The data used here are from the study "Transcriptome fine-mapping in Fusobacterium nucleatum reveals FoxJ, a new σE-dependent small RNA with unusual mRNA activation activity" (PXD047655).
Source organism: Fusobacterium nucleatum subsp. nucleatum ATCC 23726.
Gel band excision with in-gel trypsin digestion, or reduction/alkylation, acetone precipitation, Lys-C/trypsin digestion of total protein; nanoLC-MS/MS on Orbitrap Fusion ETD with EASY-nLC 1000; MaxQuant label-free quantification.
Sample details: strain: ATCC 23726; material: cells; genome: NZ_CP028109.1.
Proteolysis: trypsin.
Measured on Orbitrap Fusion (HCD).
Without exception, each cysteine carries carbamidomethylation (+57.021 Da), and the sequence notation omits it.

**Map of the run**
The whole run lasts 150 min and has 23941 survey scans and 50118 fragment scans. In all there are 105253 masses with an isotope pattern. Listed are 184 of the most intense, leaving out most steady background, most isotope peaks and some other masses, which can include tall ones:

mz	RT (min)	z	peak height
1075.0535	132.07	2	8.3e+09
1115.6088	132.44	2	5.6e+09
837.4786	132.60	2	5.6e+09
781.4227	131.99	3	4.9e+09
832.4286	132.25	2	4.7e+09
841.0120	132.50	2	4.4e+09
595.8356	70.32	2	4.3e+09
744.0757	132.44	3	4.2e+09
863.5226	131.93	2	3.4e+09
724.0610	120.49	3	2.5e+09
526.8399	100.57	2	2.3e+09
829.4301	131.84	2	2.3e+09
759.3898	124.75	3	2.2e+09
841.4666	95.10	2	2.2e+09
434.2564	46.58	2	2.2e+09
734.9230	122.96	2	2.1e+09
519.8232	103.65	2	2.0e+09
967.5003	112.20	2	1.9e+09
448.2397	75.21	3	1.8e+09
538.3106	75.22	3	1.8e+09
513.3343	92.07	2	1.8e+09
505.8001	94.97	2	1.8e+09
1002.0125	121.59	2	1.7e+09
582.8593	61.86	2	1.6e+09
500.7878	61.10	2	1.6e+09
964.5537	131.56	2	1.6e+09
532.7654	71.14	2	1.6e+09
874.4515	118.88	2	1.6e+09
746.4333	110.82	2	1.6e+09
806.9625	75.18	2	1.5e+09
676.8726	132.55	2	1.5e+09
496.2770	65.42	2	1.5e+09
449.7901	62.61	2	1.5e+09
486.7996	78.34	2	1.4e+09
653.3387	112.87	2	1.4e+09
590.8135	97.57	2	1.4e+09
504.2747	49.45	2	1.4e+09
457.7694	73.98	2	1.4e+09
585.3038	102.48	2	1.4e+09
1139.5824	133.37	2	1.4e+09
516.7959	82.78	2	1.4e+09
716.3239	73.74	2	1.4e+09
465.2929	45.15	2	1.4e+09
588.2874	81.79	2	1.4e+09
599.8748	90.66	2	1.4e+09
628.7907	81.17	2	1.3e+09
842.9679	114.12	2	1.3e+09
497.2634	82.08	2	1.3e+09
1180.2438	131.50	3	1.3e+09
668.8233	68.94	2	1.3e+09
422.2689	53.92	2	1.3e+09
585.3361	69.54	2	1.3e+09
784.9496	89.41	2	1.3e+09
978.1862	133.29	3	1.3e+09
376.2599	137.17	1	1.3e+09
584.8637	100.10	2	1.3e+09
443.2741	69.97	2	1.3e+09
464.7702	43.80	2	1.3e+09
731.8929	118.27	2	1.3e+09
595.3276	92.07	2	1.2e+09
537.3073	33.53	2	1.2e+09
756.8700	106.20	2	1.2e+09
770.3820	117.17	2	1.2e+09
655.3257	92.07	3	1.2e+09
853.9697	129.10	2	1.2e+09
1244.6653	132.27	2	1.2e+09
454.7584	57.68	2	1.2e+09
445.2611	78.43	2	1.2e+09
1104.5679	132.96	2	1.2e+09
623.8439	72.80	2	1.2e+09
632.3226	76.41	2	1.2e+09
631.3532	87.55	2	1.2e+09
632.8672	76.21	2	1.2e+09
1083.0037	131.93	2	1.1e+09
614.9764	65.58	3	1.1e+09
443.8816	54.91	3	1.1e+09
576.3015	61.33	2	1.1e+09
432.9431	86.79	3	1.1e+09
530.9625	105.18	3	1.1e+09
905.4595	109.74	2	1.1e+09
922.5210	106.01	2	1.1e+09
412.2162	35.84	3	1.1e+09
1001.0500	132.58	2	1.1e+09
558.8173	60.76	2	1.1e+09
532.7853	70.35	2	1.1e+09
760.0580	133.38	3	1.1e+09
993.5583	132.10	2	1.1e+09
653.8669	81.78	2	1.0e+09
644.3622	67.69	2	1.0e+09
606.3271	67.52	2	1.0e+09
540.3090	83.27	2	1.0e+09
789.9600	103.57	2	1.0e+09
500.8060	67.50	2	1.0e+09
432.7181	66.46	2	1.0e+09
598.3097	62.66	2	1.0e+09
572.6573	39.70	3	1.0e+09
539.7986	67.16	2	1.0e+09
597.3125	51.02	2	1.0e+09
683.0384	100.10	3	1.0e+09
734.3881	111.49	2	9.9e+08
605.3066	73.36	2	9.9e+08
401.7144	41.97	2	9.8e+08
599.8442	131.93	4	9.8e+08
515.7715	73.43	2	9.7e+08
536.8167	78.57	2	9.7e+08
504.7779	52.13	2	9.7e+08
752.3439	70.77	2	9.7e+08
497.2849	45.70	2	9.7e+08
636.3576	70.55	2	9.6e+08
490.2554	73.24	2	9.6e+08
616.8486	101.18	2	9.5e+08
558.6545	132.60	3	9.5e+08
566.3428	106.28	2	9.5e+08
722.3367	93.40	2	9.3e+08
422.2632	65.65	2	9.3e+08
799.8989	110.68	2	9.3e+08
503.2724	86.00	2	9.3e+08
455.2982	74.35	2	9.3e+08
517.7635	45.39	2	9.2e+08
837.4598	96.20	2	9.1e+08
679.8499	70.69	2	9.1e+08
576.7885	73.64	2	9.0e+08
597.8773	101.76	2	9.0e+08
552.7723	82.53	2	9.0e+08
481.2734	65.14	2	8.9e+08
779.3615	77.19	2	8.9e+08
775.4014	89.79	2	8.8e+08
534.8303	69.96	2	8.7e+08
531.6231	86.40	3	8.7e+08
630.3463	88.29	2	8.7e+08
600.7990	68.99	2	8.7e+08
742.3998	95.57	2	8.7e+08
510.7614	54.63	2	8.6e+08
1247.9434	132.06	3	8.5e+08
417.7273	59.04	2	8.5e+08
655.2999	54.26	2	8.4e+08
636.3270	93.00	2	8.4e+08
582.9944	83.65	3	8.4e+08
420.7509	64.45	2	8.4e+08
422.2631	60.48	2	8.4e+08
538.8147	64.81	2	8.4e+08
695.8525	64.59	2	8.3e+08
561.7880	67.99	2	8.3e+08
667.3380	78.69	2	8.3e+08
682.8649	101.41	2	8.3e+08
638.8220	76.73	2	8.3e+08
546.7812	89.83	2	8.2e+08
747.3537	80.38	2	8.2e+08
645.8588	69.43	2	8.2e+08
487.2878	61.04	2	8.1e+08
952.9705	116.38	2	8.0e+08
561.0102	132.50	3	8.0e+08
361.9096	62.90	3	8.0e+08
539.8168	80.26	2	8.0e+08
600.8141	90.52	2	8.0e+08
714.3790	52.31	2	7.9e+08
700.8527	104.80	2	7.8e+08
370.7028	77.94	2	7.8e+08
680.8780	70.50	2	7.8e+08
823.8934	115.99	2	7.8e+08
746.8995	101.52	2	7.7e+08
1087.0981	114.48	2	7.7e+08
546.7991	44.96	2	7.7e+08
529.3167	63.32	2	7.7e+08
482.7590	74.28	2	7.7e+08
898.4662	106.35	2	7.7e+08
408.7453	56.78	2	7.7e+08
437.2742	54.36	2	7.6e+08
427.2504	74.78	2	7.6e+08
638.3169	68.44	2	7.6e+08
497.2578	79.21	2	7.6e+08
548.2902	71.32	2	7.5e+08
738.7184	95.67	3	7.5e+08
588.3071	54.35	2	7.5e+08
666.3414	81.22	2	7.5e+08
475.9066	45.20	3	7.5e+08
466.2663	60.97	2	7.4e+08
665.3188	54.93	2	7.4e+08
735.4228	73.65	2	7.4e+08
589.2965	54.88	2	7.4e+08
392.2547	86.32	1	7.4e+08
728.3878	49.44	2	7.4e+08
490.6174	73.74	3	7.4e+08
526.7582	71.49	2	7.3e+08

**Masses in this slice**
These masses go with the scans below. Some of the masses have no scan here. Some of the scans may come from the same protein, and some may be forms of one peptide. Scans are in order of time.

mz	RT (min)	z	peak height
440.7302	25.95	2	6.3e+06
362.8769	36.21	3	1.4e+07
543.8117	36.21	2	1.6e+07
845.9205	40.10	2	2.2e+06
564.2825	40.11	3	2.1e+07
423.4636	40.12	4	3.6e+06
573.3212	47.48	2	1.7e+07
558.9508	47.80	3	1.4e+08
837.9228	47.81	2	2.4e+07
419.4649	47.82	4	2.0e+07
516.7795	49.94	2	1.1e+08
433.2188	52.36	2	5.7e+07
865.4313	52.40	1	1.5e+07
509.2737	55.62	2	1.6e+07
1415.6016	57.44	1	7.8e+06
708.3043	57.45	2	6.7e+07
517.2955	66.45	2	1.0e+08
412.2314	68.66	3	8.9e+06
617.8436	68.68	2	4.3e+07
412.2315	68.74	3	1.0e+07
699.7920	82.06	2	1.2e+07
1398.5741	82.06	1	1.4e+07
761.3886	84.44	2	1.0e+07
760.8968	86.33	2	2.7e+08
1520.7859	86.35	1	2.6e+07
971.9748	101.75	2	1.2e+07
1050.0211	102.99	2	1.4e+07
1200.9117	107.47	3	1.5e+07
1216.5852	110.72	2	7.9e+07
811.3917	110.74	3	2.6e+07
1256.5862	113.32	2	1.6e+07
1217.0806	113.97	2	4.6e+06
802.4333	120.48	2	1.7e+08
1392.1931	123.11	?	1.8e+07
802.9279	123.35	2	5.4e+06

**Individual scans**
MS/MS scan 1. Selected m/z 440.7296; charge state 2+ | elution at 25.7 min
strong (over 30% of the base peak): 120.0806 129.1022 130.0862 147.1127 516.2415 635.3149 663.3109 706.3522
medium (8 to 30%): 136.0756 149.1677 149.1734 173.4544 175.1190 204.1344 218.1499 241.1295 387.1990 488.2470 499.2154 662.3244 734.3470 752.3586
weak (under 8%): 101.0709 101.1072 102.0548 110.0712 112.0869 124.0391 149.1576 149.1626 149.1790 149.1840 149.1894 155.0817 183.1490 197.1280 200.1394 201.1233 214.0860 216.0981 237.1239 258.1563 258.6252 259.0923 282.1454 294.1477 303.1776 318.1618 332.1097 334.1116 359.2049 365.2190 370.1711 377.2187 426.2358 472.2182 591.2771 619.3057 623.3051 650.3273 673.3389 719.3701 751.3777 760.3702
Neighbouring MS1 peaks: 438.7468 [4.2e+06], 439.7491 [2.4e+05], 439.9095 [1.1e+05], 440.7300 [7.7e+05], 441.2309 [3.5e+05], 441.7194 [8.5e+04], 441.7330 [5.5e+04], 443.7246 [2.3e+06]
Candidate peptides:
1. TREEFAK 99%
From: peptidylprolyl isomerase (HMPREF0397_0661, D5RBS6)
Assignments:
y1 147.1127
y2 218.1499
y3 365.2190
y5 623.3051
b2 258.1563
b3 387.1990
b4 516.2415
b4(2+) 258.6252
b5 663.3109
b6 734.3470
y1-H2O 129.1022
y1-NH3 130.0862
y2-H2O 200.1394
y2-NH3 201.1233
b2-NH3 241.1295
b3-NH3 370.1711
b4-NH3 499.2154
a3 359.2049
a4 488.2470
a5 635.3149
a6 706.3522
int EE 259.0923
immonium K 101.1072
immonium E 102.0548
immonium R-NH3 112.0869
immonium F 120.0806

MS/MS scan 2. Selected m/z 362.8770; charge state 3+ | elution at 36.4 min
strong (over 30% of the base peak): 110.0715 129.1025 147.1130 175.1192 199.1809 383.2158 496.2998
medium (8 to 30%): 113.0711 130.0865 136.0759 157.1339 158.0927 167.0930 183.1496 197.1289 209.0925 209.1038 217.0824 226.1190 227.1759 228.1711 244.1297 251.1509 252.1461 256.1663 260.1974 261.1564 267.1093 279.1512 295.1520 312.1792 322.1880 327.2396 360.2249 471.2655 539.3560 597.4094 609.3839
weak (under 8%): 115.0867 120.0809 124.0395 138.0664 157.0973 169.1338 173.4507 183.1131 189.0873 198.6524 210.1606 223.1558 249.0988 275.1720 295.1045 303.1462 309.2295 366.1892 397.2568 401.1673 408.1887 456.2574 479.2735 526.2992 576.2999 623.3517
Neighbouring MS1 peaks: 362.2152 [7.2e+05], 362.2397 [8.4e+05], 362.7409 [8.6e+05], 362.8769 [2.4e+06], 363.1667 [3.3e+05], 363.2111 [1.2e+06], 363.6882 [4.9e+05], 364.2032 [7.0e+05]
Candidate peptides:
1. VKVPSSEVNK 99%
From: peptidylprolyl isomerase (HMPREF0397_0661, D5RBS6)
Assignments:
y1 147.1130
y2 261.1564
y3 360.2249
y5 576.2999
b2 228.1711
b3 327.2396
b5(2+) 256.1663
y1-H2O 129.1025
y1-NH3 130.0865
y2-NH3 244.1297
b2-H2O 210.1606
b3-H2O 309.2295

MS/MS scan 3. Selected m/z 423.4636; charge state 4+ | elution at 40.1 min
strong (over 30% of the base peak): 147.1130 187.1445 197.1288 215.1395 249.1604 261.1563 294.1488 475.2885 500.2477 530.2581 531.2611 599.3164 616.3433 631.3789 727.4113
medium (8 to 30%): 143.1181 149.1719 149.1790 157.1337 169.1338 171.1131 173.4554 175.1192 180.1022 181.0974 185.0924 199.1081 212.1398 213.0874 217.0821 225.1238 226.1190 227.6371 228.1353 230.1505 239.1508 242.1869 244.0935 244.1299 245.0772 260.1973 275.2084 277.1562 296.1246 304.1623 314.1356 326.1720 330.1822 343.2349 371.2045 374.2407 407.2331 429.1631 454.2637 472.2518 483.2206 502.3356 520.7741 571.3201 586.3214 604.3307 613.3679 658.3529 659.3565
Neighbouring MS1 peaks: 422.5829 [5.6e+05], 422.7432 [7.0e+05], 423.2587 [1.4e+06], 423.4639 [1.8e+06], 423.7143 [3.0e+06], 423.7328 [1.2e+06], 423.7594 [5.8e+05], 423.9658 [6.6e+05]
Candidate peptides:
1. VRDEVKPTDDELM[Oxidation]K 99%
From: peptidylprolyl isomerase (HMPREF0397_0661, D5RBS6)
Assignments:
y1 147.1130
y2 294.1488
y3 407.2331
y13(3+) 531.2611
b3 371.2045
b4 500.2477
b5 599.3164
b6 727.4113
b9(2+) 520.7741
y2-CH4SO 230.1505
y3-CH4SO 343.2349
b2-NH3 239.1508
b4-NH3 483.2206
a4 472.2518
a5 571.3201
int PTD-H2O 296.1246
int PTD 314.1356
int PTDD 429.1631
int EVKP 454.2637

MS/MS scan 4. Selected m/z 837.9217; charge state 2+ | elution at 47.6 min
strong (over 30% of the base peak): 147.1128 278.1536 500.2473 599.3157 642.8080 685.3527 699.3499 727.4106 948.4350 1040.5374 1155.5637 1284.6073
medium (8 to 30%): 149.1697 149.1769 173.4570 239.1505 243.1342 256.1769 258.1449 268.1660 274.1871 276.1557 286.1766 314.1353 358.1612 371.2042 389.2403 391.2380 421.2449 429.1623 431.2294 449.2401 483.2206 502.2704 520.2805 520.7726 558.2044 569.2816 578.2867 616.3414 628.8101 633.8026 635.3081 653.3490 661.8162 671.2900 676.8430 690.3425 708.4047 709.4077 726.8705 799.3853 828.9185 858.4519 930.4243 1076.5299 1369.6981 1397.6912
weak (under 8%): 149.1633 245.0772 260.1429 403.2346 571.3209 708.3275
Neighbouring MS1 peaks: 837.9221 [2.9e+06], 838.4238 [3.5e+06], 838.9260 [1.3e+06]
Against scan 3, the neutral mass is about 16.00 Da lighter. Shared peaks include scan 3's b3, b4, b5, b6, b9(2+) and y1. Shifted by that mass: scan 3's y2 to 278.1536, y3 to 391.2380.
Candidate peptides:
1. VRDEVKPTDDELMK 99%
From: peptidylprolyl isomerase (HMPREF0397_0661, D5RBS6)
Assignments:
y1 147.1128
y2 278.1536
y3 391.2380
y4 520.2805
y5 635.3081
y8 948.4350
y9 1076.5299
b2 256.1769
b3 371.2042
b4 500.2473
b5 599.3157
b6 727.4106
b9 1040.5374
b9(2+) 520.7726
b10 1155.5637
b10(2+) 578.2867
b11 1284.6073
b11(2+) 642.8080
b12 1397.6912
b12(2+) 699.3499
y2-H2O 260.1429
y4-H2O 502.2704
y8-H2O 930.4243
b2-NH3 239.1505
b4-NH3 483.2206
b10-H2O(2+) 569.2816
b11-H2O(2+) 633.8026
b12-H2O(2+) 690.3425
a5 571.3209
a12 1369.6981
parent-H2O(2+) 828.9185
int EL 243.1342
int DE 245.0772
int PTD 314.1353
int DEL 358.1612
int PTDD 429.1623
int PTDDE 558.2044
int PTDDEL 671.2900

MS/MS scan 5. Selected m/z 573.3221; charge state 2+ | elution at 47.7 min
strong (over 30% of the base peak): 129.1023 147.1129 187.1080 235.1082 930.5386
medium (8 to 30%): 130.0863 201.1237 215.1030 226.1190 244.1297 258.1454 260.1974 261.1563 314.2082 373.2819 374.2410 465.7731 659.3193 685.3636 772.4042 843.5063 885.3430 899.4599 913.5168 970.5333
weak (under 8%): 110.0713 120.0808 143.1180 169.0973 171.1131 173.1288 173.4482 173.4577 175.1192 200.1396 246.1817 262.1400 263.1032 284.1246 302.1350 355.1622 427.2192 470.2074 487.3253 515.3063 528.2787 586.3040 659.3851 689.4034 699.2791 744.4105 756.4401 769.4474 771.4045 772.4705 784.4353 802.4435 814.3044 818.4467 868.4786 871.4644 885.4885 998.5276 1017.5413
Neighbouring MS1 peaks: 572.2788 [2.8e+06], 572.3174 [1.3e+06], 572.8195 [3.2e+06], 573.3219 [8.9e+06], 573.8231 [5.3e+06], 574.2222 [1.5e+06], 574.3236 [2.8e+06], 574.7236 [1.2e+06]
Candidate peptides:
1. KAQEAMLLNK 99%
From: peptidylprolyl isomerase (HMPREF0397_0661, D5RBS6)
Assignments:
y1 147.1129
y2 261.1563
y3 374.2410
y4 487.3253
y6 689.4034
y7 818.4467
y9 1017.5413
b2 200.1396
b5 528.2787
b6 659.3193
b7 772.4042
b8 885.4885
y1-H2O 129.1023
y1-NH3 130.0863
y2-NH3 244.1297
a7 744.4105
Further peaks fit a co-eluting peptide: DVSAIREQVK, 2+, precursor 572.82. Ions: b2 215.1030, y2 246.1817, b3 302.1350, y5 659.3851, b7 771.4045, y6 772.4705, y7 843.5063, b8 899.4599, y8 930.5386, b9 998.5276

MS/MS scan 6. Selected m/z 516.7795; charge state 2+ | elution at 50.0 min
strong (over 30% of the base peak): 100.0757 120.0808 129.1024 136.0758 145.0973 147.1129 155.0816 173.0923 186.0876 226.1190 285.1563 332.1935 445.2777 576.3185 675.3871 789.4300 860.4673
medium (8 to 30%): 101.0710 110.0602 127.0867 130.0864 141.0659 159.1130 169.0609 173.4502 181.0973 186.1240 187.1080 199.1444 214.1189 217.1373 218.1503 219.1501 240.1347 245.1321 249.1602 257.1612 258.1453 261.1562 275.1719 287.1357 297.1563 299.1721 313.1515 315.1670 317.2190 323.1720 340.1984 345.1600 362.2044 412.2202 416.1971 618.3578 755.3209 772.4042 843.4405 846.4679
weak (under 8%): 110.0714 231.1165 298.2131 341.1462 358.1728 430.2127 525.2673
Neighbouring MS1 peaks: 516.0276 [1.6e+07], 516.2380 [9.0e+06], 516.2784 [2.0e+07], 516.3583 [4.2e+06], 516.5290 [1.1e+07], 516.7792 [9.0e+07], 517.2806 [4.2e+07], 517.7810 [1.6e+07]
Candidate peptides:
1. ATANVMLGQK 99%
From: peptidylprolyl isomerase (HMPREF0397_0661, D5RBS6)
Assignments:
y1 147.1129
y2 275.1719
y3 332.1935
y4 445.2777
y5 576.3185
y6 675.3871
y7 789.4300
y8 860.4673
b2 173.0923
b4 358.1728
y1-H2O 129.1024
y1-NH3 130.0864
y2-H2O 257.1612
y2-NH3 258.1453
y3-NH3 315.1670
y7-NH3 772.4042
y8-NH3 843.4405
b2-H2O 155.0816
b3-H2O 226.1190
b4-NH3 341.1462
a2 145.0973
int AN 186.0876
int NV-CO 186.1240
int NV 214.1189
int ML-CO 217.1373
int VM 231.1165
int ML 245.1321
int ANV 285.1563
int TAN 287.1357
int LGQ 299.1721
int NVM 345.1600
int ANVM 416.1971
int MLGQ 430.2127
immonium Q 101.0710

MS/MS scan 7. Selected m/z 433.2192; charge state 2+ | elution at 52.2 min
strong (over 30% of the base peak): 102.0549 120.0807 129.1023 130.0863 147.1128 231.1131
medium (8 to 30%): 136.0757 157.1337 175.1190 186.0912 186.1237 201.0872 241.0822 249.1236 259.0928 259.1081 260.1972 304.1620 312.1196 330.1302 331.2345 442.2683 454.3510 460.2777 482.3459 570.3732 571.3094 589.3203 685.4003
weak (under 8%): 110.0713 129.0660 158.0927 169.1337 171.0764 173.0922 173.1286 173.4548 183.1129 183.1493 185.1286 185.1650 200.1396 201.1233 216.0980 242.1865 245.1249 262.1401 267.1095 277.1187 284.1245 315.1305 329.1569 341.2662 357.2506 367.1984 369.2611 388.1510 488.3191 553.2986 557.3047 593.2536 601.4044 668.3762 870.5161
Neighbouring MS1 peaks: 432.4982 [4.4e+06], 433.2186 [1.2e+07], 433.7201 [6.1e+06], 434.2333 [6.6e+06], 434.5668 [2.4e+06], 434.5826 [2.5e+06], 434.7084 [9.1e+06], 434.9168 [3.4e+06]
Candidate peptides:
1. EFEEALK 99%
From: peptidylprolyl isomerase (HMPREF0397_0661, D5RBS6)
Assignments:
y1 147.1128
y2 260.1972
y3 331.2345
y4 460.2777
y5 589.3203
b2 277.1187
y1-H2O 129.1023
y1-NH3 130.0863
y2-H2O 242.1865
y4-H2O 442.2683
y5-H2O 571.3094
b2-H2O 259.1081
b3-H2O 388.1510
a1 102.0549
a2 249.1236
int AL-CO 157.1337
int EA-CO 173.0922
int AL 185.1286
int EA 201.0872
int EE-H2O 241.0822
int EE 259.0928
int EEA-H2O 312.1196
int EEA 330.1302
immonium F 120.0807

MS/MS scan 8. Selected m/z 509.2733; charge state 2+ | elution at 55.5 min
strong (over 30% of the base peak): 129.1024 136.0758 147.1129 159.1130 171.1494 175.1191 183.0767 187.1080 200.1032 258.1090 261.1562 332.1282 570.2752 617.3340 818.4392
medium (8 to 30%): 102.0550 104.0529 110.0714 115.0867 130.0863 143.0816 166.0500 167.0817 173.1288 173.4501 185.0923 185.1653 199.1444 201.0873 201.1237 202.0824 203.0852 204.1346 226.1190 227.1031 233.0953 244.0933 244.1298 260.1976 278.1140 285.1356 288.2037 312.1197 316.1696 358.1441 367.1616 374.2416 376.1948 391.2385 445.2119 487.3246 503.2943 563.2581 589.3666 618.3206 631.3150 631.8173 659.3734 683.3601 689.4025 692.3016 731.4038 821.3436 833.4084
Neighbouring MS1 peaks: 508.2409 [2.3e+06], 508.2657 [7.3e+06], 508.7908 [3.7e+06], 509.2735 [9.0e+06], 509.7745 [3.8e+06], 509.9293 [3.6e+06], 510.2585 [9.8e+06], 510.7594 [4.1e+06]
Against scan 5, this peptide measures about 128.10 Da lighter. The peaks in common include scan 5's y1, y2, y3, y4, y6 and y7.
Candidate peptides:
1. AQEAMLLNK 99%
From: peptidylprolyl isomerase (HMPREF0397_0661, D5RBS6)
Assignments:
y1 147.1129
y2 261.1562
y3 374.2416
y4 487.3246
y6 689.4025
y7 818.4392
b2 200.1032
y1-H2O 129.1024
y1-NH3 130.0863
y2-NH3 244.1298
b2-NH3 183.0767
b3-NH3 312.1197
int AML 316.1696
int EAM 332.1282
int EAML 445.2119
immonium E 102.0550
immonium M 104.0529

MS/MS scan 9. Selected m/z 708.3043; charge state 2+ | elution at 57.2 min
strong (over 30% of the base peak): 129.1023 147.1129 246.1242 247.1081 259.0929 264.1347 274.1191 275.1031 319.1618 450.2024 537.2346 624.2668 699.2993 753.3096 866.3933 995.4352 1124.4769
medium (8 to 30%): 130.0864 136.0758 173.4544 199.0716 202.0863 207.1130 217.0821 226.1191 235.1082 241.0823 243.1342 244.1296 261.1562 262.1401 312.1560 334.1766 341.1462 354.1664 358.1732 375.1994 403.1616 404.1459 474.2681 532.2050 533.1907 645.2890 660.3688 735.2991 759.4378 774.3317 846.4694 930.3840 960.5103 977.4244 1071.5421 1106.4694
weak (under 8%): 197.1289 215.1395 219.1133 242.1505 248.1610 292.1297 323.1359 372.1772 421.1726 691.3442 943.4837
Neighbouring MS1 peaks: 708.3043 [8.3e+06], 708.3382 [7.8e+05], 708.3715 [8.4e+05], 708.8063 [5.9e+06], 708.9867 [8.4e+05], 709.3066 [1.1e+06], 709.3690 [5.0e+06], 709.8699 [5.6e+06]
Candidate peptides:
1. QYEELESSMGDK 99%
From: peptidylprolyl isomerase (HMPREF0397_0661, D5RBS6)
Assignments:
y1 147.1129
y2 262.1401
y3 319.1618
y4 450.2024
y5 537.2346
y6 624.2668
y7 753.3096
y8 866.3933
y9 995.4352
y10 1124.4769
b2 292.1297
b3 421.1726
y1-H2O 129.1023
y1-NH3 130.0864
y2-H2O 244.1296
y7-H2O 735.2991
y9-H2O 977.4244
y10-H2O 1106.4694
b2-H2O 274.1191
b2-NH3 275.1031
b3-H2O 403.1616
b3-NH3 404.1459
b4-H2O 532.2050
b4-NH3 533.1907
b5-H2O 645.2890
b6-H2O 774.3317
a2 264.1347
parent-H2O(2+) 699.2993
int ES-H2O 199.0716
int EL-CO 215.1395
int ES 217.0821
int EE-H2O 241.0823
int EL 243.1342
int EE 259.0929
int EEL-H2O 354.1664
int EEL 372.1772
immonium Y 136.0758

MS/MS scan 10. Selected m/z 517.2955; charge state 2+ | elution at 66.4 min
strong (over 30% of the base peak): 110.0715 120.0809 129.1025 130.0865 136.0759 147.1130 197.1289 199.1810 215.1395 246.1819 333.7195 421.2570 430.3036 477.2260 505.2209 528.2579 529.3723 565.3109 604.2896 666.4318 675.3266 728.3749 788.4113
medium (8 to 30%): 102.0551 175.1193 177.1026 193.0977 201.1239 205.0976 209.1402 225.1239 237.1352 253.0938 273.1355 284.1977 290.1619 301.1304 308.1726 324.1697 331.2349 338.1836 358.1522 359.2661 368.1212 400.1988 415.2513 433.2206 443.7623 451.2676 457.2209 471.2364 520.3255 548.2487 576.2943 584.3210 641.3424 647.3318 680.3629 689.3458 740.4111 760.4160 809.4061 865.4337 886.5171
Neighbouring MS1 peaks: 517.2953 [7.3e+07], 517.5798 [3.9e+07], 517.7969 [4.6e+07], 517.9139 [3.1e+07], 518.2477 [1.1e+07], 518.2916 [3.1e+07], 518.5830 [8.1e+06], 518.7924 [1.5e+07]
Candidate peptides:
1. FGYHVALVK 99%
From: peptidylprolyl isomerase (HMPREF0397_0661, D5RBS6)
Assignments:
y1 147.1130
y2 246.1819
y3 359.2661
y4 430.3036
y5 529.3723
y6 666.4318
y6(2+) 333.7195
y7(2+) 415.2513
y8 886.5171
y8(2+) 443.7623
b2 205.0976
b4 505.2209
b5 604.2896
b6 675.3266
b7 788.4113
y1-H2O 129.1025
y1-NH3 130.0865
a2 177.1026
a4 477.2260
a5 576.2943
a6 647.3318
a7 760.4160
int HV-CO 209.1402
int HV 237.1352
int YH-CO 273.1355
int VAL 284.1977
int YH 301.1304
int HVA 308.1726
int GYH 358.1522
int YHV 400.1988
int HVAL 421.2570
int GYHV 457.2209
int YHVA 471.2364
immonium H 110.0715
immonium F 120.0809
immonium Y 136.0759
Further peaks fit a co-eluting peptide: ELGGVDDHYNLYR, 3+, precursor 517.58. Ions: y1 175.1193, y2 338.1836, y3 451.2676, y4 565.3109, y5 728.3749, y6 865.4337

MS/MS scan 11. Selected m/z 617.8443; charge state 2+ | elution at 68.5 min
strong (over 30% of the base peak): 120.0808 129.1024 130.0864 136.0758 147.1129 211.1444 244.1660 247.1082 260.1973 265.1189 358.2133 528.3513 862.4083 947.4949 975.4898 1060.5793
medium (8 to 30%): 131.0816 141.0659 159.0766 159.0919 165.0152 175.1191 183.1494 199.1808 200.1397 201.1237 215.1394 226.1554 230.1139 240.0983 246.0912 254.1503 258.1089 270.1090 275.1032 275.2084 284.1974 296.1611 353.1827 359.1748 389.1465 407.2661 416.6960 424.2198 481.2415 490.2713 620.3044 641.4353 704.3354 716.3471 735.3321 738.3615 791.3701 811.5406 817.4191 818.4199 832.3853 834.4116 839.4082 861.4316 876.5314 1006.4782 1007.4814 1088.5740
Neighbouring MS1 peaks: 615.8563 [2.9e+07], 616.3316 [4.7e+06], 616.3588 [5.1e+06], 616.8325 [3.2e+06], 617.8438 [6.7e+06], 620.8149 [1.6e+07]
Candidate peptides:
1. GTEAFREALLK 98%
From: peptidylprolyl isomerase (HMPREF0397_0661, D5RBS6)
Assignments:
y1 147.1129
y2 260.1973
y7 876.5314
b2 159.0766
b7 791.3701
b8 862.4083
b9 975.4898
b10 1088.5740
y1-H2O 129.1024
y1-NH3 130.0864
b2-H2O 141.0659
b3-H2O 270.1090
a2 131.0816
a8 834.4116
a9 947.4949
a10 1060.5793
immonium F 120.0808

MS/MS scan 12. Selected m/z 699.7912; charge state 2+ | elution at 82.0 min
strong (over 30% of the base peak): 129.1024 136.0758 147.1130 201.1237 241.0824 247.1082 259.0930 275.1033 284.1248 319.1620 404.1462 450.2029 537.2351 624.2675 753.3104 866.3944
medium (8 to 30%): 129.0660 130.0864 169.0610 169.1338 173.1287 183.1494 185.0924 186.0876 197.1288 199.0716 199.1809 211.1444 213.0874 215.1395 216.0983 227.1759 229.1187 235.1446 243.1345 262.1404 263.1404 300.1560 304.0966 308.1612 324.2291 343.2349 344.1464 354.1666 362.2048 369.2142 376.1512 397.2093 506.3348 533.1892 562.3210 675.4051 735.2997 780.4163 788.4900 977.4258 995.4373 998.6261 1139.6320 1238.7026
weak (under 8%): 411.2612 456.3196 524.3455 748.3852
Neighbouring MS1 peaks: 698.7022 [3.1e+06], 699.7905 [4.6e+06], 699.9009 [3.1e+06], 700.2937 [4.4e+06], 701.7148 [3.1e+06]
Against scan 9, the neutral mass is about 17.03 Da lighter. The peaks in common include scan 9's y2, y3, y4, y5, y6, y7, y8 and y9. Shifted by that mass: scan 9's b2 to 275.1033, b3 to 404.1462.
Candidate peptides:
1. [Gln->pyro-Glu]-QYEELESSMGDK 99%
From: peptidylprolyl isomerase (HMPREF0397_0661, D5RBS6)
Assignments:
y1 147.1130
y2 262.1404
y3 319.1620
y4 450.2029
y5 537.2351
y6 624.2675
y7 753.3104
y8 866.3944
y9 995.4373
b2 275.1033
b3 404.1462
b4 533.1892
y1-H2O 129.1024
y1-NH3 130.0864
y7-H2O 735.2997
y9-H2O 977.4258
a2 247.1082
a3 376.1512
int EL-CO 215.1395
int EE-H2O 241.0824
int EL 243.1345
int EE 259.0930
int MGD 304.0966
immonium Y 136.0758
Further peaks fit a co-eluting peptide: GQQSPIIISITNK, 2+, precursor 699.90. Ions: b2 186.0876, y3 362.2048, y5 562.3210, y6 675.4051, y7 788.4900, y9 998.6261

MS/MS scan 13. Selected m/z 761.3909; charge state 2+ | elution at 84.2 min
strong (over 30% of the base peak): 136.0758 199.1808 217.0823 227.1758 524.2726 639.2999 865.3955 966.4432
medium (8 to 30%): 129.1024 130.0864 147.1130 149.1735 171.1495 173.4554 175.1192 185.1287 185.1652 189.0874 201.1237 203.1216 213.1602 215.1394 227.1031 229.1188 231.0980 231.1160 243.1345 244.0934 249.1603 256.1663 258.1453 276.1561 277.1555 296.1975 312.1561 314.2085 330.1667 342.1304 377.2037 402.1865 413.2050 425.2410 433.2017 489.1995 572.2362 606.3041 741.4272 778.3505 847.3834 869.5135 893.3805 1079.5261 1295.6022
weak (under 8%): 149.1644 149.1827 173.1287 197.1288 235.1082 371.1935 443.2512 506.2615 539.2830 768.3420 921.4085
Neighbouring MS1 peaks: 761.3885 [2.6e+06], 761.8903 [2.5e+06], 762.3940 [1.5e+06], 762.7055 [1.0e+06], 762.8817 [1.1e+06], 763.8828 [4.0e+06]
Candidate peptides:
1. LLSELTPEN[Deamidated]FTEK 99%
From: peptidylprolyl isomerase (HMPREF0397_0661, D5RBS6)
Assignments:
y1 147.1130
y2 276.1561
y3 377.2037
y4 524.2726
y5 639.2999
y6 768.3420
y7 865.3955
y7(2+) 433.2017
y8 966.4432
y9 1079.5261
y11 1295.6022
b2 227.1758
b3 314.2085
b4 443.2512
y1-H2O 129.1024
y1-NH3 130.0864
y2-H2O 258.1453
y4-H2O 506.2615
y7-H2O 847.3834
b3-H2O 296.1975
b4-H2O 425.2410
a2 199.1808
int LS-CO 173.1287
int SE-CO 189.0874
int LT-H2O 197.1288
int LS 201.1237
int LT 215.1394
int SE 217.0823
int PE 227.1031
int TE 231.0980
int EL 243.1345
int LSE-H2O 312.1561
int LSE 330.1667
int PEN[Deamidated] 342.1304
int PEN[Deamidated]F 489.1995

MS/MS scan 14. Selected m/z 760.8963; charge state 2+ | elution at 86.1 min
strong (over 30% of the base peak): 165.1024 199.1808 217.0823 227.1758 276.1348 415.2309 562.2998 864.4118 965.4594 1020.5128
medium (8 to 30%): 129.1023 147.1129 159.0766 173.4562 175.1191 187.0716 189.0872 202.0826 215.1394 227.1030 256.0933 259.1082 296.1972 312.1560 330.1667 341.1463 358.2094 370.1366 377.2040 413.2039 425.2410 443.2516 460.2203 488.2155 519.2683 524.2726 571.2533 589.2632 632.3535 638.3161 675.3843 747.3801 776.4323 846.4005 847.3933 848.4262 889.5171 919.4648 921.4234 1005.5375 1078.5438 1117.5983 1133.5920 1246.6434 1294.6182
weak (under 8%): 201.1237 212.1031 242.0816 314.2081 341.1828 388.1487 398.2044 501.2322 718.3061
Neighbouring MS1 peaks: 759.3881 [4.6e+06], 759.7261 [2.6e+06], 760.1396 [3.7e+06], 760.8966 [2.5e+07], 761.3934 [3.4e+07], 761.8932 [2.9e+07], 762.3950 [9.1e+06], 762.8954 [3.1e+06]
Compared with scan 13, the neutral mass is about 0.99 Da lighter. Recurring here: that scan's b2, b3, b4, y1, y3 and y4. Shifted by that mass: scan 13's y5 to 638.3161, y7 to 864.4118, y8 to 965.4594, y9 to 1078.5438, y11 to 1294.6182.
Candidate peptides:
1. LLSELTPENFTEK 99%
From: peptidylprolyl isomerase (HMPREF0397_0661, D5RBS6)
Assignments:
y1 147.1129
y3 377.2040
y4 524.2726
y5 638.3161
y7 864.4118
y8 965.4594
y9 1078.5438
y11 1294.6182
b2 227.1758
b3 314.2081
b4 443.2516
y1-H2O 129.1023
y7-H2O 846.4005
y7-NH3 847.3933
b3-H2O 296.1972
b4-H2O 425.2410
a2 199.1808
int LSE-H2O 312.1560
int LSE 330.1667
int PEN 341.1463
int PENF 488.2155
int PENFT 589.2632
int PENFTE 718.3061
Further peaks fit a co-eluting peptide: DASNLTATDISAWR, 2+, precursor 760.87. Ions: y1 175.1191, b2 187.0716, b4 388.1487, b5 501.2322, y4 519.2683, y5 632.3535, y6 747.3801, y7 848.4262, y8 919.4648, y9 1020.5128, y10 1133.5920

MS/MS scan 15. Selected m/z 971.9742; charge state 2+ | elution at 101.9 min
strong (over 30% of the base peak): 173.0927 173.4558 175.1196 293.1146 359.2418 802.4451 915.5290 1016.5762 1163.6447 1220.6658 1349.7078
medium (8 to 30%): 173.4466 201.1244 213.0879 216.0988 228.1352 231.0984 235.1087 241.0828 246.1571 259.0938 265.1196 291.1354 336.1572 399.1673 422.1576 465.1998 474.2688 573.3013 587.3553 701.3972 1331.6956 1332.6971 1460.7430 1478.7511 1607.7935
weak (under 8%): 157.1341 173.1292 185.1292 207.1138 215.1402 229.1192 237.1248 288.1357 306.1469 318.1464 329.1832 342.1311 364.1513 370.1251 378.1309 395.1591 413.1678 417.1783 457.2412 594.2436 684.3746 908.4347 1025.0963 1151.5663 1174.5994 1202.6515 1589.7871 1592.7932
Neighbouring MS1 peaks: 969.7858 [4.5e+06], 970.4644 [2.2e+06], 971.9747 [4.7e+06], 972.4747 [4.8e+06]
Candidate peptides:
1. TAYEEEGFTITNLDLAR 99%
From: peptidylprolyl isomerase (HMPREF0397_0661, D5RBS6)
Assignments:
y1 175.1196
y2 246.1571
y3 359.2418
y4 474.2688
y5 587.3553
y6 701.3972
y7 802.4451
y8 915.5290
y9 1016.5762
y10 1163.6447
y11 1220.6658
y12 1349.7078
y13 1478.7511
y14 1607.7935
b2 173.0927
b3 336.1572
b4 465.1998
b5 594.2436
y4-NH3 457.2412
y6-NH3 684.3746
y11-H2O 1202.6515
y12-H2O 1331.6956
y13-H2O 1460.7430
y14-H2O 1589.7871
b3-H2O 318.1464
int LA-CO 157.1341
int LA 185.1292
int LD-CO 201.1244
int AY-CO 207.1138
int TI 215.1402
int TN 216.0988
int NL 228.1352
int LD 229.1192
int EE-CO 231.0984
int AY 235.1087
int EE-H2O 241.0828
int EE 259.0938
int YE-CO 265.1196
int GFT-H2O 288.1357
int YE 293.1146
int GFT 306.1469
int ITN 329.1832
int AYE 364.1513
int YEE 422.1576
y12-H2O+i 1332.6971

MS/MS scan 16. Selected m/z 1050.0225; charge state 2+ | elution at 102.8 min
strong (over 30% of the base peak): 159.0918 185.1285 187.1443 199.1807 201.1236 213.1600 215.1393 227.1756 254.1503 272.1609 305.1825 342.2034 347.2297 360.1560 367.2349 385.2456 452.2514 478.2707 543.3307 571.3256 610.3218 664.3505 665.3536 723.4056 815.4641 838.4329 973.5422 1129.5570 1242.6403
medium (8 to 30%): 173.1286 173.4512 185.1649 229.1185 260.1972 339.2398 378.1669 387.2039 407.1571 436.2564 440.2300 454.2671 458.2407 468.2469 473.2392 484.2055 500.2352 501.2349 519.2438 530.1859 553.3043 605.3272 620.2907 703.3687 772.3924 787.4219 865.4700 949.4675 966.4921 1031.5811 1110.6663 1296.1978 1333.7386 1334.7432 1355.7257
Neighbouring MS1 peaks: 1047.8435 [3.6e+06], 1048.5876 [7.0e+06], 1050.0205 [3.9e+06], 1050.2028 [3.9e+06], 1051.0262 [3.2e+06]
Candidate peptides:
1. TLGNN[Deamidated]QDIIYQDLGTFGTK 70%
2. TLGN[Deamidated]NQDIIYQDLGTFGTK 30%
The site of the modification is ambiguous.
From: peptidylprolyl isomerase (HMPREF0397_0661, D5RBS6)
Assignments for the leading candidate:
y3 305.1825
y4 452.2514
y5 553.3043
y6 610.3218
y7 723.4056
y8 838.4329
y9 966.4921
y10 1129.5570
y11 1242.6403
y12 1355.7257
b2 215.1393
b3 272.1609
b5 501.2349
y9-NH3 949.4675
b3-H2O 254.1503
b5-NH3 484.2055
a2 187.1443
a5 473.2392
int DII 342.2034
int YQD 407.1571

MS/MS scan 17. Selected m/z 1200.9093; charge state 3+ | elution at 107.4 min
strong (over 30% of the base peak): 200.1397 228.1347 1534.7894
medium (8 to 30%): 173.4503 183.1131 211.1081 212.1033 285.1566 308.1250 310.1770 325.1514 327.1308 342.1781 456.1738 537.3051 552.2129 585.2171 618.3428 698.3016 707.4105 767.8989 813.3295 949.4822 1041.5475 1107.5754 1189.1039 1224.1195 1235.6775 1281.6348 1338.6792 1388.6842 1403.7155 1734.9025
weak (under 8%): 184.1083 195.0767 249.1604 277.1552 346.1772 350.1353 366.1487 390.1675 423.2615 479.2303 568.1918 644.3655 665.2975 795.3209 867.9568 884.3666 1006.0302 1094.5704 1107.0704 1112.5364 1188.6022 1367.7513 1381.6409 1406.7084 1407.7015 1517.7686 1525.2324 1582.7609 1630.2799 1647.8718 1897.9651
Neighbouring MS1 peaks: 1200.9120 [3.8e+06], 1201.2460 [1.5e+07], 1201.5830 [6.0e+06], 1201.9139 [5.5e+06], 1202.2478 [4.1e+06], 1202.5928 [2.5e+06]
Candidate peptides:
1. NINPNDEEIDAYMALYSIPSDKREDAVNLYK 99%
From: peptidylprolyl isomerase (HMPREF0397_0661, D5RBS6)
Assignments:
y2 310.1770
y3 423.2615
y4 537.3051
y6 707.4105
y9 1107.5754
y10 1235.6775
y10(2+) 618.3428
y13 1534.7894
y13(2+) 767.8989
y14 1647.8718
y15 1734.9025
y15(2+) 867.9568
y16 1897.9651
y16(2+) 949.4822
y17(2+) 1006.0302
y18(2+) 1041.5475
y19(2+) 1107.0704
y20(2+) 1188.6022
y21(2+) 1224.1195
y22(2+) 1281.6348
y28(2+) 1630.2799
b2 228.1347
b3 342.1781
y13-NH3 1517.7686
b2-NH3 211.1081
b3-NH3 325.1514
b24-NH3(2+) 1381.6409
a2 200.1397
int NP-CO 184.1083
int NP 212.1033
int LY-CO 249.1604
int LY 277.1552
int AVN 285.1566
int PND 327.1308
int DAY 350.1353
int AYM 366.1487
int PNDE 456.1738
int YMAL 479.2303
int PNDEE 585.2171
int PNDEEI 698.3016
y20(2+)+i 1189.1039

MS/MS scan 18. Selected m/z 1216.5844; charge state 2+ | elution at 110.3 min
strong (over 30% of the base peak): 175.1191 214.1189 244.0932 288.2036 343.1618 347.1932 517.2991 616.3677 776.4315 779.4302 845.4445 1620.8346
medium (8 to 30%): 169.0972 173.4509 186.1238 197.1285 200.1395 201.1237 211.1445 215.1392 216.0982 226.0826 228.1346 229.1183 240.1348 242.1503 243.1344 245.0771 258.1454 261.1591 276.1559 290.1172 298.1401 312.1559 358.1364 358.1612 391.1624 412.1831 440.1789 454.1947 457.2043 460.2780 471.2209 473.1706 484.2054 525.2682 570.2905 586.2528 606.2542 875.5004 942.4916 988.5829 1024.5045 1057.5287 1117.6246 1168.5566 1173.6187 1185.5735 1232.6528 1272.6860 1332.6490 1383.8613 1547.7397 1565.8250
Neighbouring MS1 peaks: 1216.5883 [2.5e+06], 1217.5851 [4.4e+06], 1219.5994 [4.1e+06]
Candidate peptides:
1. VNENLDSISQFQDYYVGLAEK 99%
From: peptidylprolyl isomerase (HMPREF0397_0661, D5RBS6)
Assignments:
y2 276.1559
y3 347.1932
y4 460.2780
y5 517.2991
y6 616.3677
y7 779.4302
y8 942.4916
y9 1057.5287
y10 1185.5735
y11 1332.6490
y13 1547.7397
b2 214.1189
b3 343.1618
b4 457.2043
b5 570.2905
y2-H2O 258.1454
y10-NH3 1168.5566
b4-NH3 440.1789
a2 186.1238
int GLA 242.1503
int NEN 358.1364
int FQD 391.1624
int NENL 471.2209

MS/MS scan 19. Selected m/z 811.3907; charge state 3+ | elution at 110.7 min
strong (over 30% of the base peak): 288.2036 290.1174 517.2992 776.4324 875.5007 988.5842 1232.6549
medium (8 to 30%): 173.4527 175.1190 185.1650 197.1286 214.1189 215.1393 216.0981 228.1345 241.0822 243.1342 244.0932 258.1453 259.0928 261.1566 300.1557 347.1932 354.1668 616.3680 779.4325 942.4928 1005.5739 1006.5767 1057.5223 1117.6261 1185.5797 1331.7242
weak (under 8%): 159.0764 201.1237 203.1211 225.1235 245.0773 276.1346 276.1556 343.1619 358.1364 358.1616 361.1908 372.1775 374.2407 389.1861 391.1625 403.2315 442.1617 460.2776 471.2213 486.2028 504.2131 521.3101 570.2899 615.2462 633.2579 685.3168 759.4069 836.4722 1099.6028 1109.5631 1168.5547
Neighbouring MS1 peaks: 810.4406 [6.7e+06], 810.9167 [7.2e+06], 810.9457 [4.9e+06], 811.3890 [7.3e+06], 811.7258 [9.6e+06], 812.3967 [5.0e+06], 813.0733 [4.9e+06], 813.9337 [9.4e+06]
The same neutral mass as scan 18, in a different charge state and at about the same time. Shared peaks include that scan's y3, y4, y5, y6, y7, y8, y9 and y10.
Candidate peptides:
1. VNENLDSISQFQDYYVGLAEK 99%
From: peptidylprolyl isomerase (HMPREF0397_0661, D5RBS6)
Assignments:
y2 276.1556
y3 347.1932
y4 460.2776
y5 517.2992
y6 616.3680
y7 779.4325
y8 942.4928
y9 1057.5223
y10 1185.5797
b2 214.1189
b3 343.1619
b5 570.2899
b6 685.3168
y2-H2O 258.1453
y10-NH3 1168.5547
int NEN 358.1364
int FQD 391.1625
int DYY 442.1617
int NENL 471.2213
Further peaks fit a co-eluting peptide: TGMVDEIVPLYDLR, 2+, precursor 810.92. Ions: b2 159.0764, y1 175.1190, y2 288.2036, b3 290.1174, b4 389.1861, y3 403.2315, b5 504.2131, b6 633.2579, y6 776.4324, y7 875.5007, y8 988.5842, y9 1117.6261, y10 1232.6549, y11 1331.7242

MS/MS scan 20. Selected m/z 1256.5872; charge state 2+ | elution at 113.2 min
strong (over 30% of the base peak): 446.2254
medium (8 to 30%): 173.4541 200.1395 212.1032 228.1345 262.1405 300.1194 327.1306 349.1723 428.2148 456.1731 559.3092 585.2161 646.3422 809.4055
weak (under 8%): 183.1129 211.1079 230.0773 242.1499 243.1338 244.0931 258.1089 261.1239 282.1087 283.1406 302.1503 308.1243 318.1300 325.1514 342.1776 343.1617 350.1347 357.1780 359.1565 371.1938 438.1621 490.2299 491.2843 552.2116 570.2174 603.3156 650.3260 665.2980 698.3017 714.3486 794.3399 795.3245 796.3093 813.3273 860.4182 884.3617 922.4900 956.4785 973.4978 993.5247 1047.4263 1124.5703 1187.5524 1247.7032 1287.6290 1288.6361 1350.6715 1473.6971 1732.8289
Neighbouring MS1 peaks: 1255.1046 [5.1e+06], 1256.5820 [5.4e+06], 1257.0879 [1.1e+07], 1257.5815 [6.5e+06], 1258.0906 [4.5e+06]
Relative to scan 17, this peptide measures about 1088.55 Da lighter. The peaks in common include that scan's b2 and b3. Shifted by that mass: scan 17's y15 to 646.3422 (y6 here), y16 to 809.4055 (y7 here).
Candidate peptides:
1. NINPNDEEIDAYMALYSIPSDK 99%
From: peptidylprolyl isomerase (HMPREF0397_0661, D5RBS6)
Assignments:
y2 262.1405
y3 349.1723
y4 446.2254
y5 559.3092
y6 646.3422
y7 809.4055
y8 922.4900
y9 993.5247
y10 1124.5703
y11 1287.6290
y13 1473.6971
b2 228.1345
b3 342.1776
y4-H2O 428.2148
b2-NH3 211.1079
b3-NH3 325.1514
a2 200.1395
int NP 212.1032
int ND 230.0773
int EI 243.1338
int PSD-H2O 282.1087
int PSD 300.1194
int PND 327.1306
int DAY 350.1347
int PNDE 456.1731
int PNDEE 585.2161
int PNDEEI 698.3017
y11+i 1288.6361

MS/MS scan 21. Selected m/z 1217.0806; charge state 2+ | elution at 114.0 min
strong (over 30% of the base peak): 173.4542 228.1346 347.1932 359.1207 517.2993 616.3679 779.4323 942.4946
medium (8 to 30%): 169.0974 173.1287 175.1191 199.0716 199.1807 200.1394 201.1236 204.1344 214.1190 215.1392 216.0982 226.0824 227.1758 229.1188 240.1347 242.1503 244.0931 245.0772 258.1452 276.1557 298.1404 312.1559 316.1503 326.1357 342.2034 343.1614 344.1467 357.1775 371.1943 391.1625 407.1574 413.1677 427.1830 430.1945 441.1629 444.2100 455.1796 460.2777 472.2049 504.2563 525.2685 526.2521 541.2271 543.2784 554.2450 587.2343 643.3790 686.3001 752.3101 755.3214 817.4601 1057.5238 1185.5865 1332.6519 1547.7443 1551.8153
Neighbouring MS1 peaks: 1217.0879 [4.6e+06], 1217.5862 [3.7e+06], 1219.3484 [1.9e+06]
Against scan 18, the neutral mass is about 0.99 Da heavier. The peaks in common include scan 18's y5, y6, y7, y8, y9, y10, y11 and y13.
Candidate peptides:
1. VNEN[Deamidated]LDSISQFQDYYVGLAEK 65%
2. VN[Deamidated]ENLDSISQFQDYYVGLAEK 30%
The site of the modification is ambiguous.
From: peptidylprolyl isomerase (HMPREF0397_0661, D5RBS6)
Assignments for the leading candidate:
y2 276.1557
y3 347.1932
y4 460.2777
y5 517.2993
y6 616.3679
y7 779.4323
y8 942.4946
y9 1057.5238
y10 1185.5865
y11 1332.6519
y13 1547.7443
b2 214.1190
b3 343.1614
b6 686.3001
y2-H2O 258.1452
b3-NH3 326.1357
b4-NH3 441.1629
b5-NH3 554.2450
b7-H2O 755.3214
int SI-CO 173.1287
int SI 201.1236
int SQ 216.0982
int NE-H2O 226.0824
int N[Deamidated]L 229.1188
int GLA 242.1503
int NE 244.0931
int EN[Deamidated] 245.0772
int LDS-H2O 298.1404
int LDS 316.1503
int N[Deamidated]LD 344.1467
int NEN[Deamidated] 359.1207
int GLAE 371.1943
int FQD 391.1625
int QDY 407.1574
int NEN[Deamidated]L 472.2049
int DYYV 541.2271

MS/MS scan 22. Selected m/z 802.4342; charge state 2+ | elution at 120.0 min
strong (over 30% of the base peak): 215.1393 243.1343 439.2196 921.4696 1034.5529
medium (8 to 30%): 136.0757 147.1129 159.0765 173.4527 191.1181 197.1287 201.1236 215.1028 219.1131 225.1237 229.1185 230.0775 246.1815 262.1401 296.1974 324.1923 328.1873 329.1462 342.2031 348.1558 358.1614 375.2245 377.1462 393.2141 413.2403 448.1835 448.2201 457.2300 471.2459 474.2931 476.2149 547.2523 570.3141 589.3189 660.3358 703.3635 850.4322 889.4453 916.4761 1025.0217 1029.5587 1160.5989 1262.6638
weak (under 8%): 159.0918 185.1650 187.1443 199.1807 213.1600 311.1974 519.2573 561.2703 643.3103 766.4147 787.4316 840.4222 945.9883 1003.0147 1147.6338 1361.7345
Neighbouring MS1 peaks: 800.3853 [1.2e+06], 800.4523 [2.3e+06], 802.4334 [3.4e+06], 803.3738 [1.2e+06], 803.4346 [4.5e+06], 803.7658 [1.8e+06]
Candidate peptides:
1. ELVDILAFNDVIDK 99%
From: peptidylprolyl isomerase (HMPREF0397_0661, D5RBS6)
Assignments:
y1 147.1129
y2 262.1401
y3 375.2245
y4 474.2931
y5 589.3189
y6 703.3635
y7 850.4322
y8 921.4696
y9 1034.5529
y10 1147.6338
y11 1262.6638
y12 1361.7345
b2 243.1343
b3 342.2031
b4 457.2300
b5 570.3141
b2-H2O 225.1237
b3-H2O 324.1923
b4-H2O 439.2196
a2 215.1393
int LV-CO 185.1650
int AF-CO 191.1181
int DI-CO 201.1236
int LV 213.1600
int VD 215.1028
int AF 219.1131
int DI 229.1185
int ND 230.0775
int LVD 328.1873
int NDV 329.1462
int FND 377.1462
int DILA 413.2403
int AFND 448.1835
int FNDV 476.2149

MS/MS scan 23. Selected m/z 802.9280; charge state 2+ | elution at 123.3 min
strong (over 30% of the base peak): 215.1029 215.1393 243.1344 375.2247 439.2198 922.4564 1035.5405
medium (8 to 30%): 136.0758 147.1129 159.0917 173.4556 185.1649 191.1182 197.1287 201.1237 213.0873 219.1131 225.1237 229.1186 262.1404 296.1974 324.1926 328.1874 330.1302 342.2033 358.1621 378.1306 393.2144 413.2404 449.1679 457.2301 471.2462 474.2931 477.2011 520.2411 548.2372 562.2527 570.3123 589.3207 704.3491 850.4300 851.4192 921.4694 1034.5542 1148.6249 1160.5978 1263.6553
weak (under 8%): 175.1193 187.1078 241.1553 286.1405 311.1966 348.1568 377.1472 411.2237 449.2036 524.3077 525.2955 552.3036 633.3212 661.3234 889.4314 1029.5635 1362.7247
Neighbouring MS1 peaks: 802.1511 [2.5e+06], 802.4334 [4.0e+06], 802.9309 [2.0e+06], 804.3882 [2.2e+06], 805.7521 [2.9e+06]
Against scan 22, this peptide measures about 0.99 Da heavier. Recurring here: that scan's b3, b4, b5, y1, y2, y3, y4 and y5. Moved by the same mass: that scan's y6 to 704.3491, y7 to 851.4192, y8 to 922.4564, y9 to 1035.5405, y10 to 1148.6249.
Candidate peptides:
1. ELVDILAFN[Deamidated]DVIDK 99%
From: peptidylprolyl isomerase (HMPREF0397_0661, D5RBS6)
Assignments:
y1 147.1129
y2 262.1404
y3 375.2247
y4 474.2931
y5 589.3207
y6 704.3491
y7 851.4192
y8 922.4564
y9 1035.5405
y10 1148.6249
y11 1263.6553
y12 1362.7247
b2 243.1344
b3 342.2033
b4 457.2301
b5 570.3123
b2-H2O 225.1237
b3-H2O 324.1926
b4-H2O 439.2198
b5-H2O 552.3036
a2 215.1393
int VD-CO 187.1078
int AF-CO 191.1182
int DI-CO 201.1237
int VD 215.1029
int AF 219.1131
int DI 229.1186
int LVD 328.1874
int N[Deamidated]DV 330.1302
int FN[Deamidated]D 378.1306
int DILA 413.2404
int AFN[Deamidated]D 449.1679
int FN[Deamidated]DV 477.2011

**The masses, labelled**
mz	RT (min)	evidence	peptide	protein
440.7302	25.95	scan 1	TREEFAK	peptidylprolyl isomerase (D5RBS6)
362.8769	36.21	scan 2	VKVPSSEVNK	peptidylprolyl isomerase (D5RBS6)
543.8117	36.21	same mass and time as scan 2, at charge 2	VKVPSSEVNK	peptidylprolyl isomerase (D5RBS6)
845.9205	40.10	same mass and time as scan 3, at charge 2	VRDEVKPTDDELM[Oxidation]K	peptidylprolyl isomerase (D5RBS6)
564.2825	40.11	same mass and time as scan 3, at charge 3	VRDEVKPTDDELM[Oxidation]K	peptidylprolyl isomerase (D5RBS6)
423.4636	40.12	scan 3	VRDEVKPTDDELM[Oxidation]K	peptidylprolyl isomerase (D5RBS6)
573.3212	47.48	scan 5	KAQEAMLLNK	peptidylprolyl isomerase (D5RBS6)
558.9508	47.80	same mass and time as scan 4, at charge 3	VRDEVKPTDDELMK	peptidylprolyl isomerase (D5RBS6)
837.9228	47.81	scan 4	VRDEVKPTDDELMK	peptidylprolyl isomerase (D5RBS6)
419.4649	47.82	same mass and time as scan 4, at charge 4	VRDEVKPTDDELMK	peptidylprolyl isomerase (D5RBS6)
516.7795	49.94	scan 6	ATANVMLGQK	peptidylprolyl isomerase (D5RBS6)
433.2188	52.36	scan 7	EFEEALK	peptidylprolyl isomerase (D5RBS6)
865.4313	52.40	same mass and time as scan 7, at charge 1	EFEEALK	peptidylprolyl isomerase (D5RBS6)
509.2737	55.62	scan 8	AQEAMLLNK	peptidylprolyl isomerase (D5RBS6)
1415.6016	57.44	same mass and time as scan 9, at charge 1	QYEELESSMGDK	peptidylprolyl isomerase (D5RBS6)
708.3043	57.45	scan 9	QYEELESSMGDK	peptidylprolyl isomerase (D5RBS6)
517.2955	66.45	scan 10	FGYHVALVK	peptidylprolyl isomerase (D5RBS6)
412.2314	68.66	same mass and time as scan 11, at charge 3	GTEAFREALLK	peptidylprolyl isomerase (D5RBS6)
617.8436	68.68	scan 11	GTEAFREALLK	peptidylprolyl isomerase (D5RBS6)
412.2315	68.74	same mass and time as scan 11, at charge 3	GTEAFREALLK	peptidylprolyl isomerase (D5RBS6)
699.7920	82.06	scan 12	[Gln->pyro-Glu]-QYEELESSMGDK	peptidylprolyl isomerase (D5RBS6)
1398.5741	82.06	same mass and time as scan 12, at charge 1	[Gln->pyro-Glu]-QYEELESSMGDK	peptidylprolyl isomerase (D5RBS6)
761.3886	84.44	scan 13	LLSELTPEN[Deamidated]FTEK	peptidylprolyl isomerase (D5RBS6)
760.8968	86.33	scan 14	LLSELTPENFTEK	peptidylprolyl isomerase (D5RBS6)
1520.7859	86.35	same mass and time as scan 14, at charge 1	LLSELTPENFTEK	peptidylprolyl isomerase (D5RBS6)
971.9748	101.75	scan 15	TAYEEEGFTITNLDLAR	peptidylprolyl isomerase (D5RBS6)
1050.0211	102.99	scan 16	TLGNN[Deamidated]QDIIYQDLGTFGTK (site uncertain)	peptidylprolyl isomerase (D5RBS6)
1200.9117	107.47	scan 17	NINPNDEEIDAYMALYSIPSDKREDAVNLYK	peptidylprolyl isomerase (D5RBS6)
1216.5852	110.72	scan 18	VNENLDSISQFQDYYVGLAEK	peptidylprolyl isomerase (D5RBS6)
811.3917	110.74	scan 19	VNENLDSISQFQDYYVGLAEK	peptidylprolyl isomerase (D5RBS6)
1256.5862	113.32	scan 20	NINPNDEEIDAYMALYSIPSDK	peptidylprolyl isomerase (D5RBS6)
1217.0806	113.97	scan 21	VNEN[Deamidated]LDSISQFQDYYVGLAEK (site uncertain)	peptidylprolyl isomerase (D5RBS6)
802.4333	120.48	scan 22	ELVDILAFNDVIDK	peptidylprolyl isomerase (D5RBS6)
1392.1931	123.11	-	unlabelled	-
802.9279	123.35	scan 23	ELVDILAFN[Deamidated]DVIDK	peptidylprolyl isomerase (D5RBS6)

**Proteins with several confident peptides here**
- Scans 1, 2, 3, 4, 5, 6, 7, 8, 9, 10, 11, 12, 13, 14, 15, 16, 17, 18, 19, 20, 21, 22 and 23: 17 peptides of peptidylprolyl isomerase (HMPREF0397_0661, D5RBS6). These scans cover residues 41-50, 76-89, 101-122, 152-189, 193-203, 224-250, 281-315, 356-368, 371-389, 394-400 and 416-424 of its 563 residues.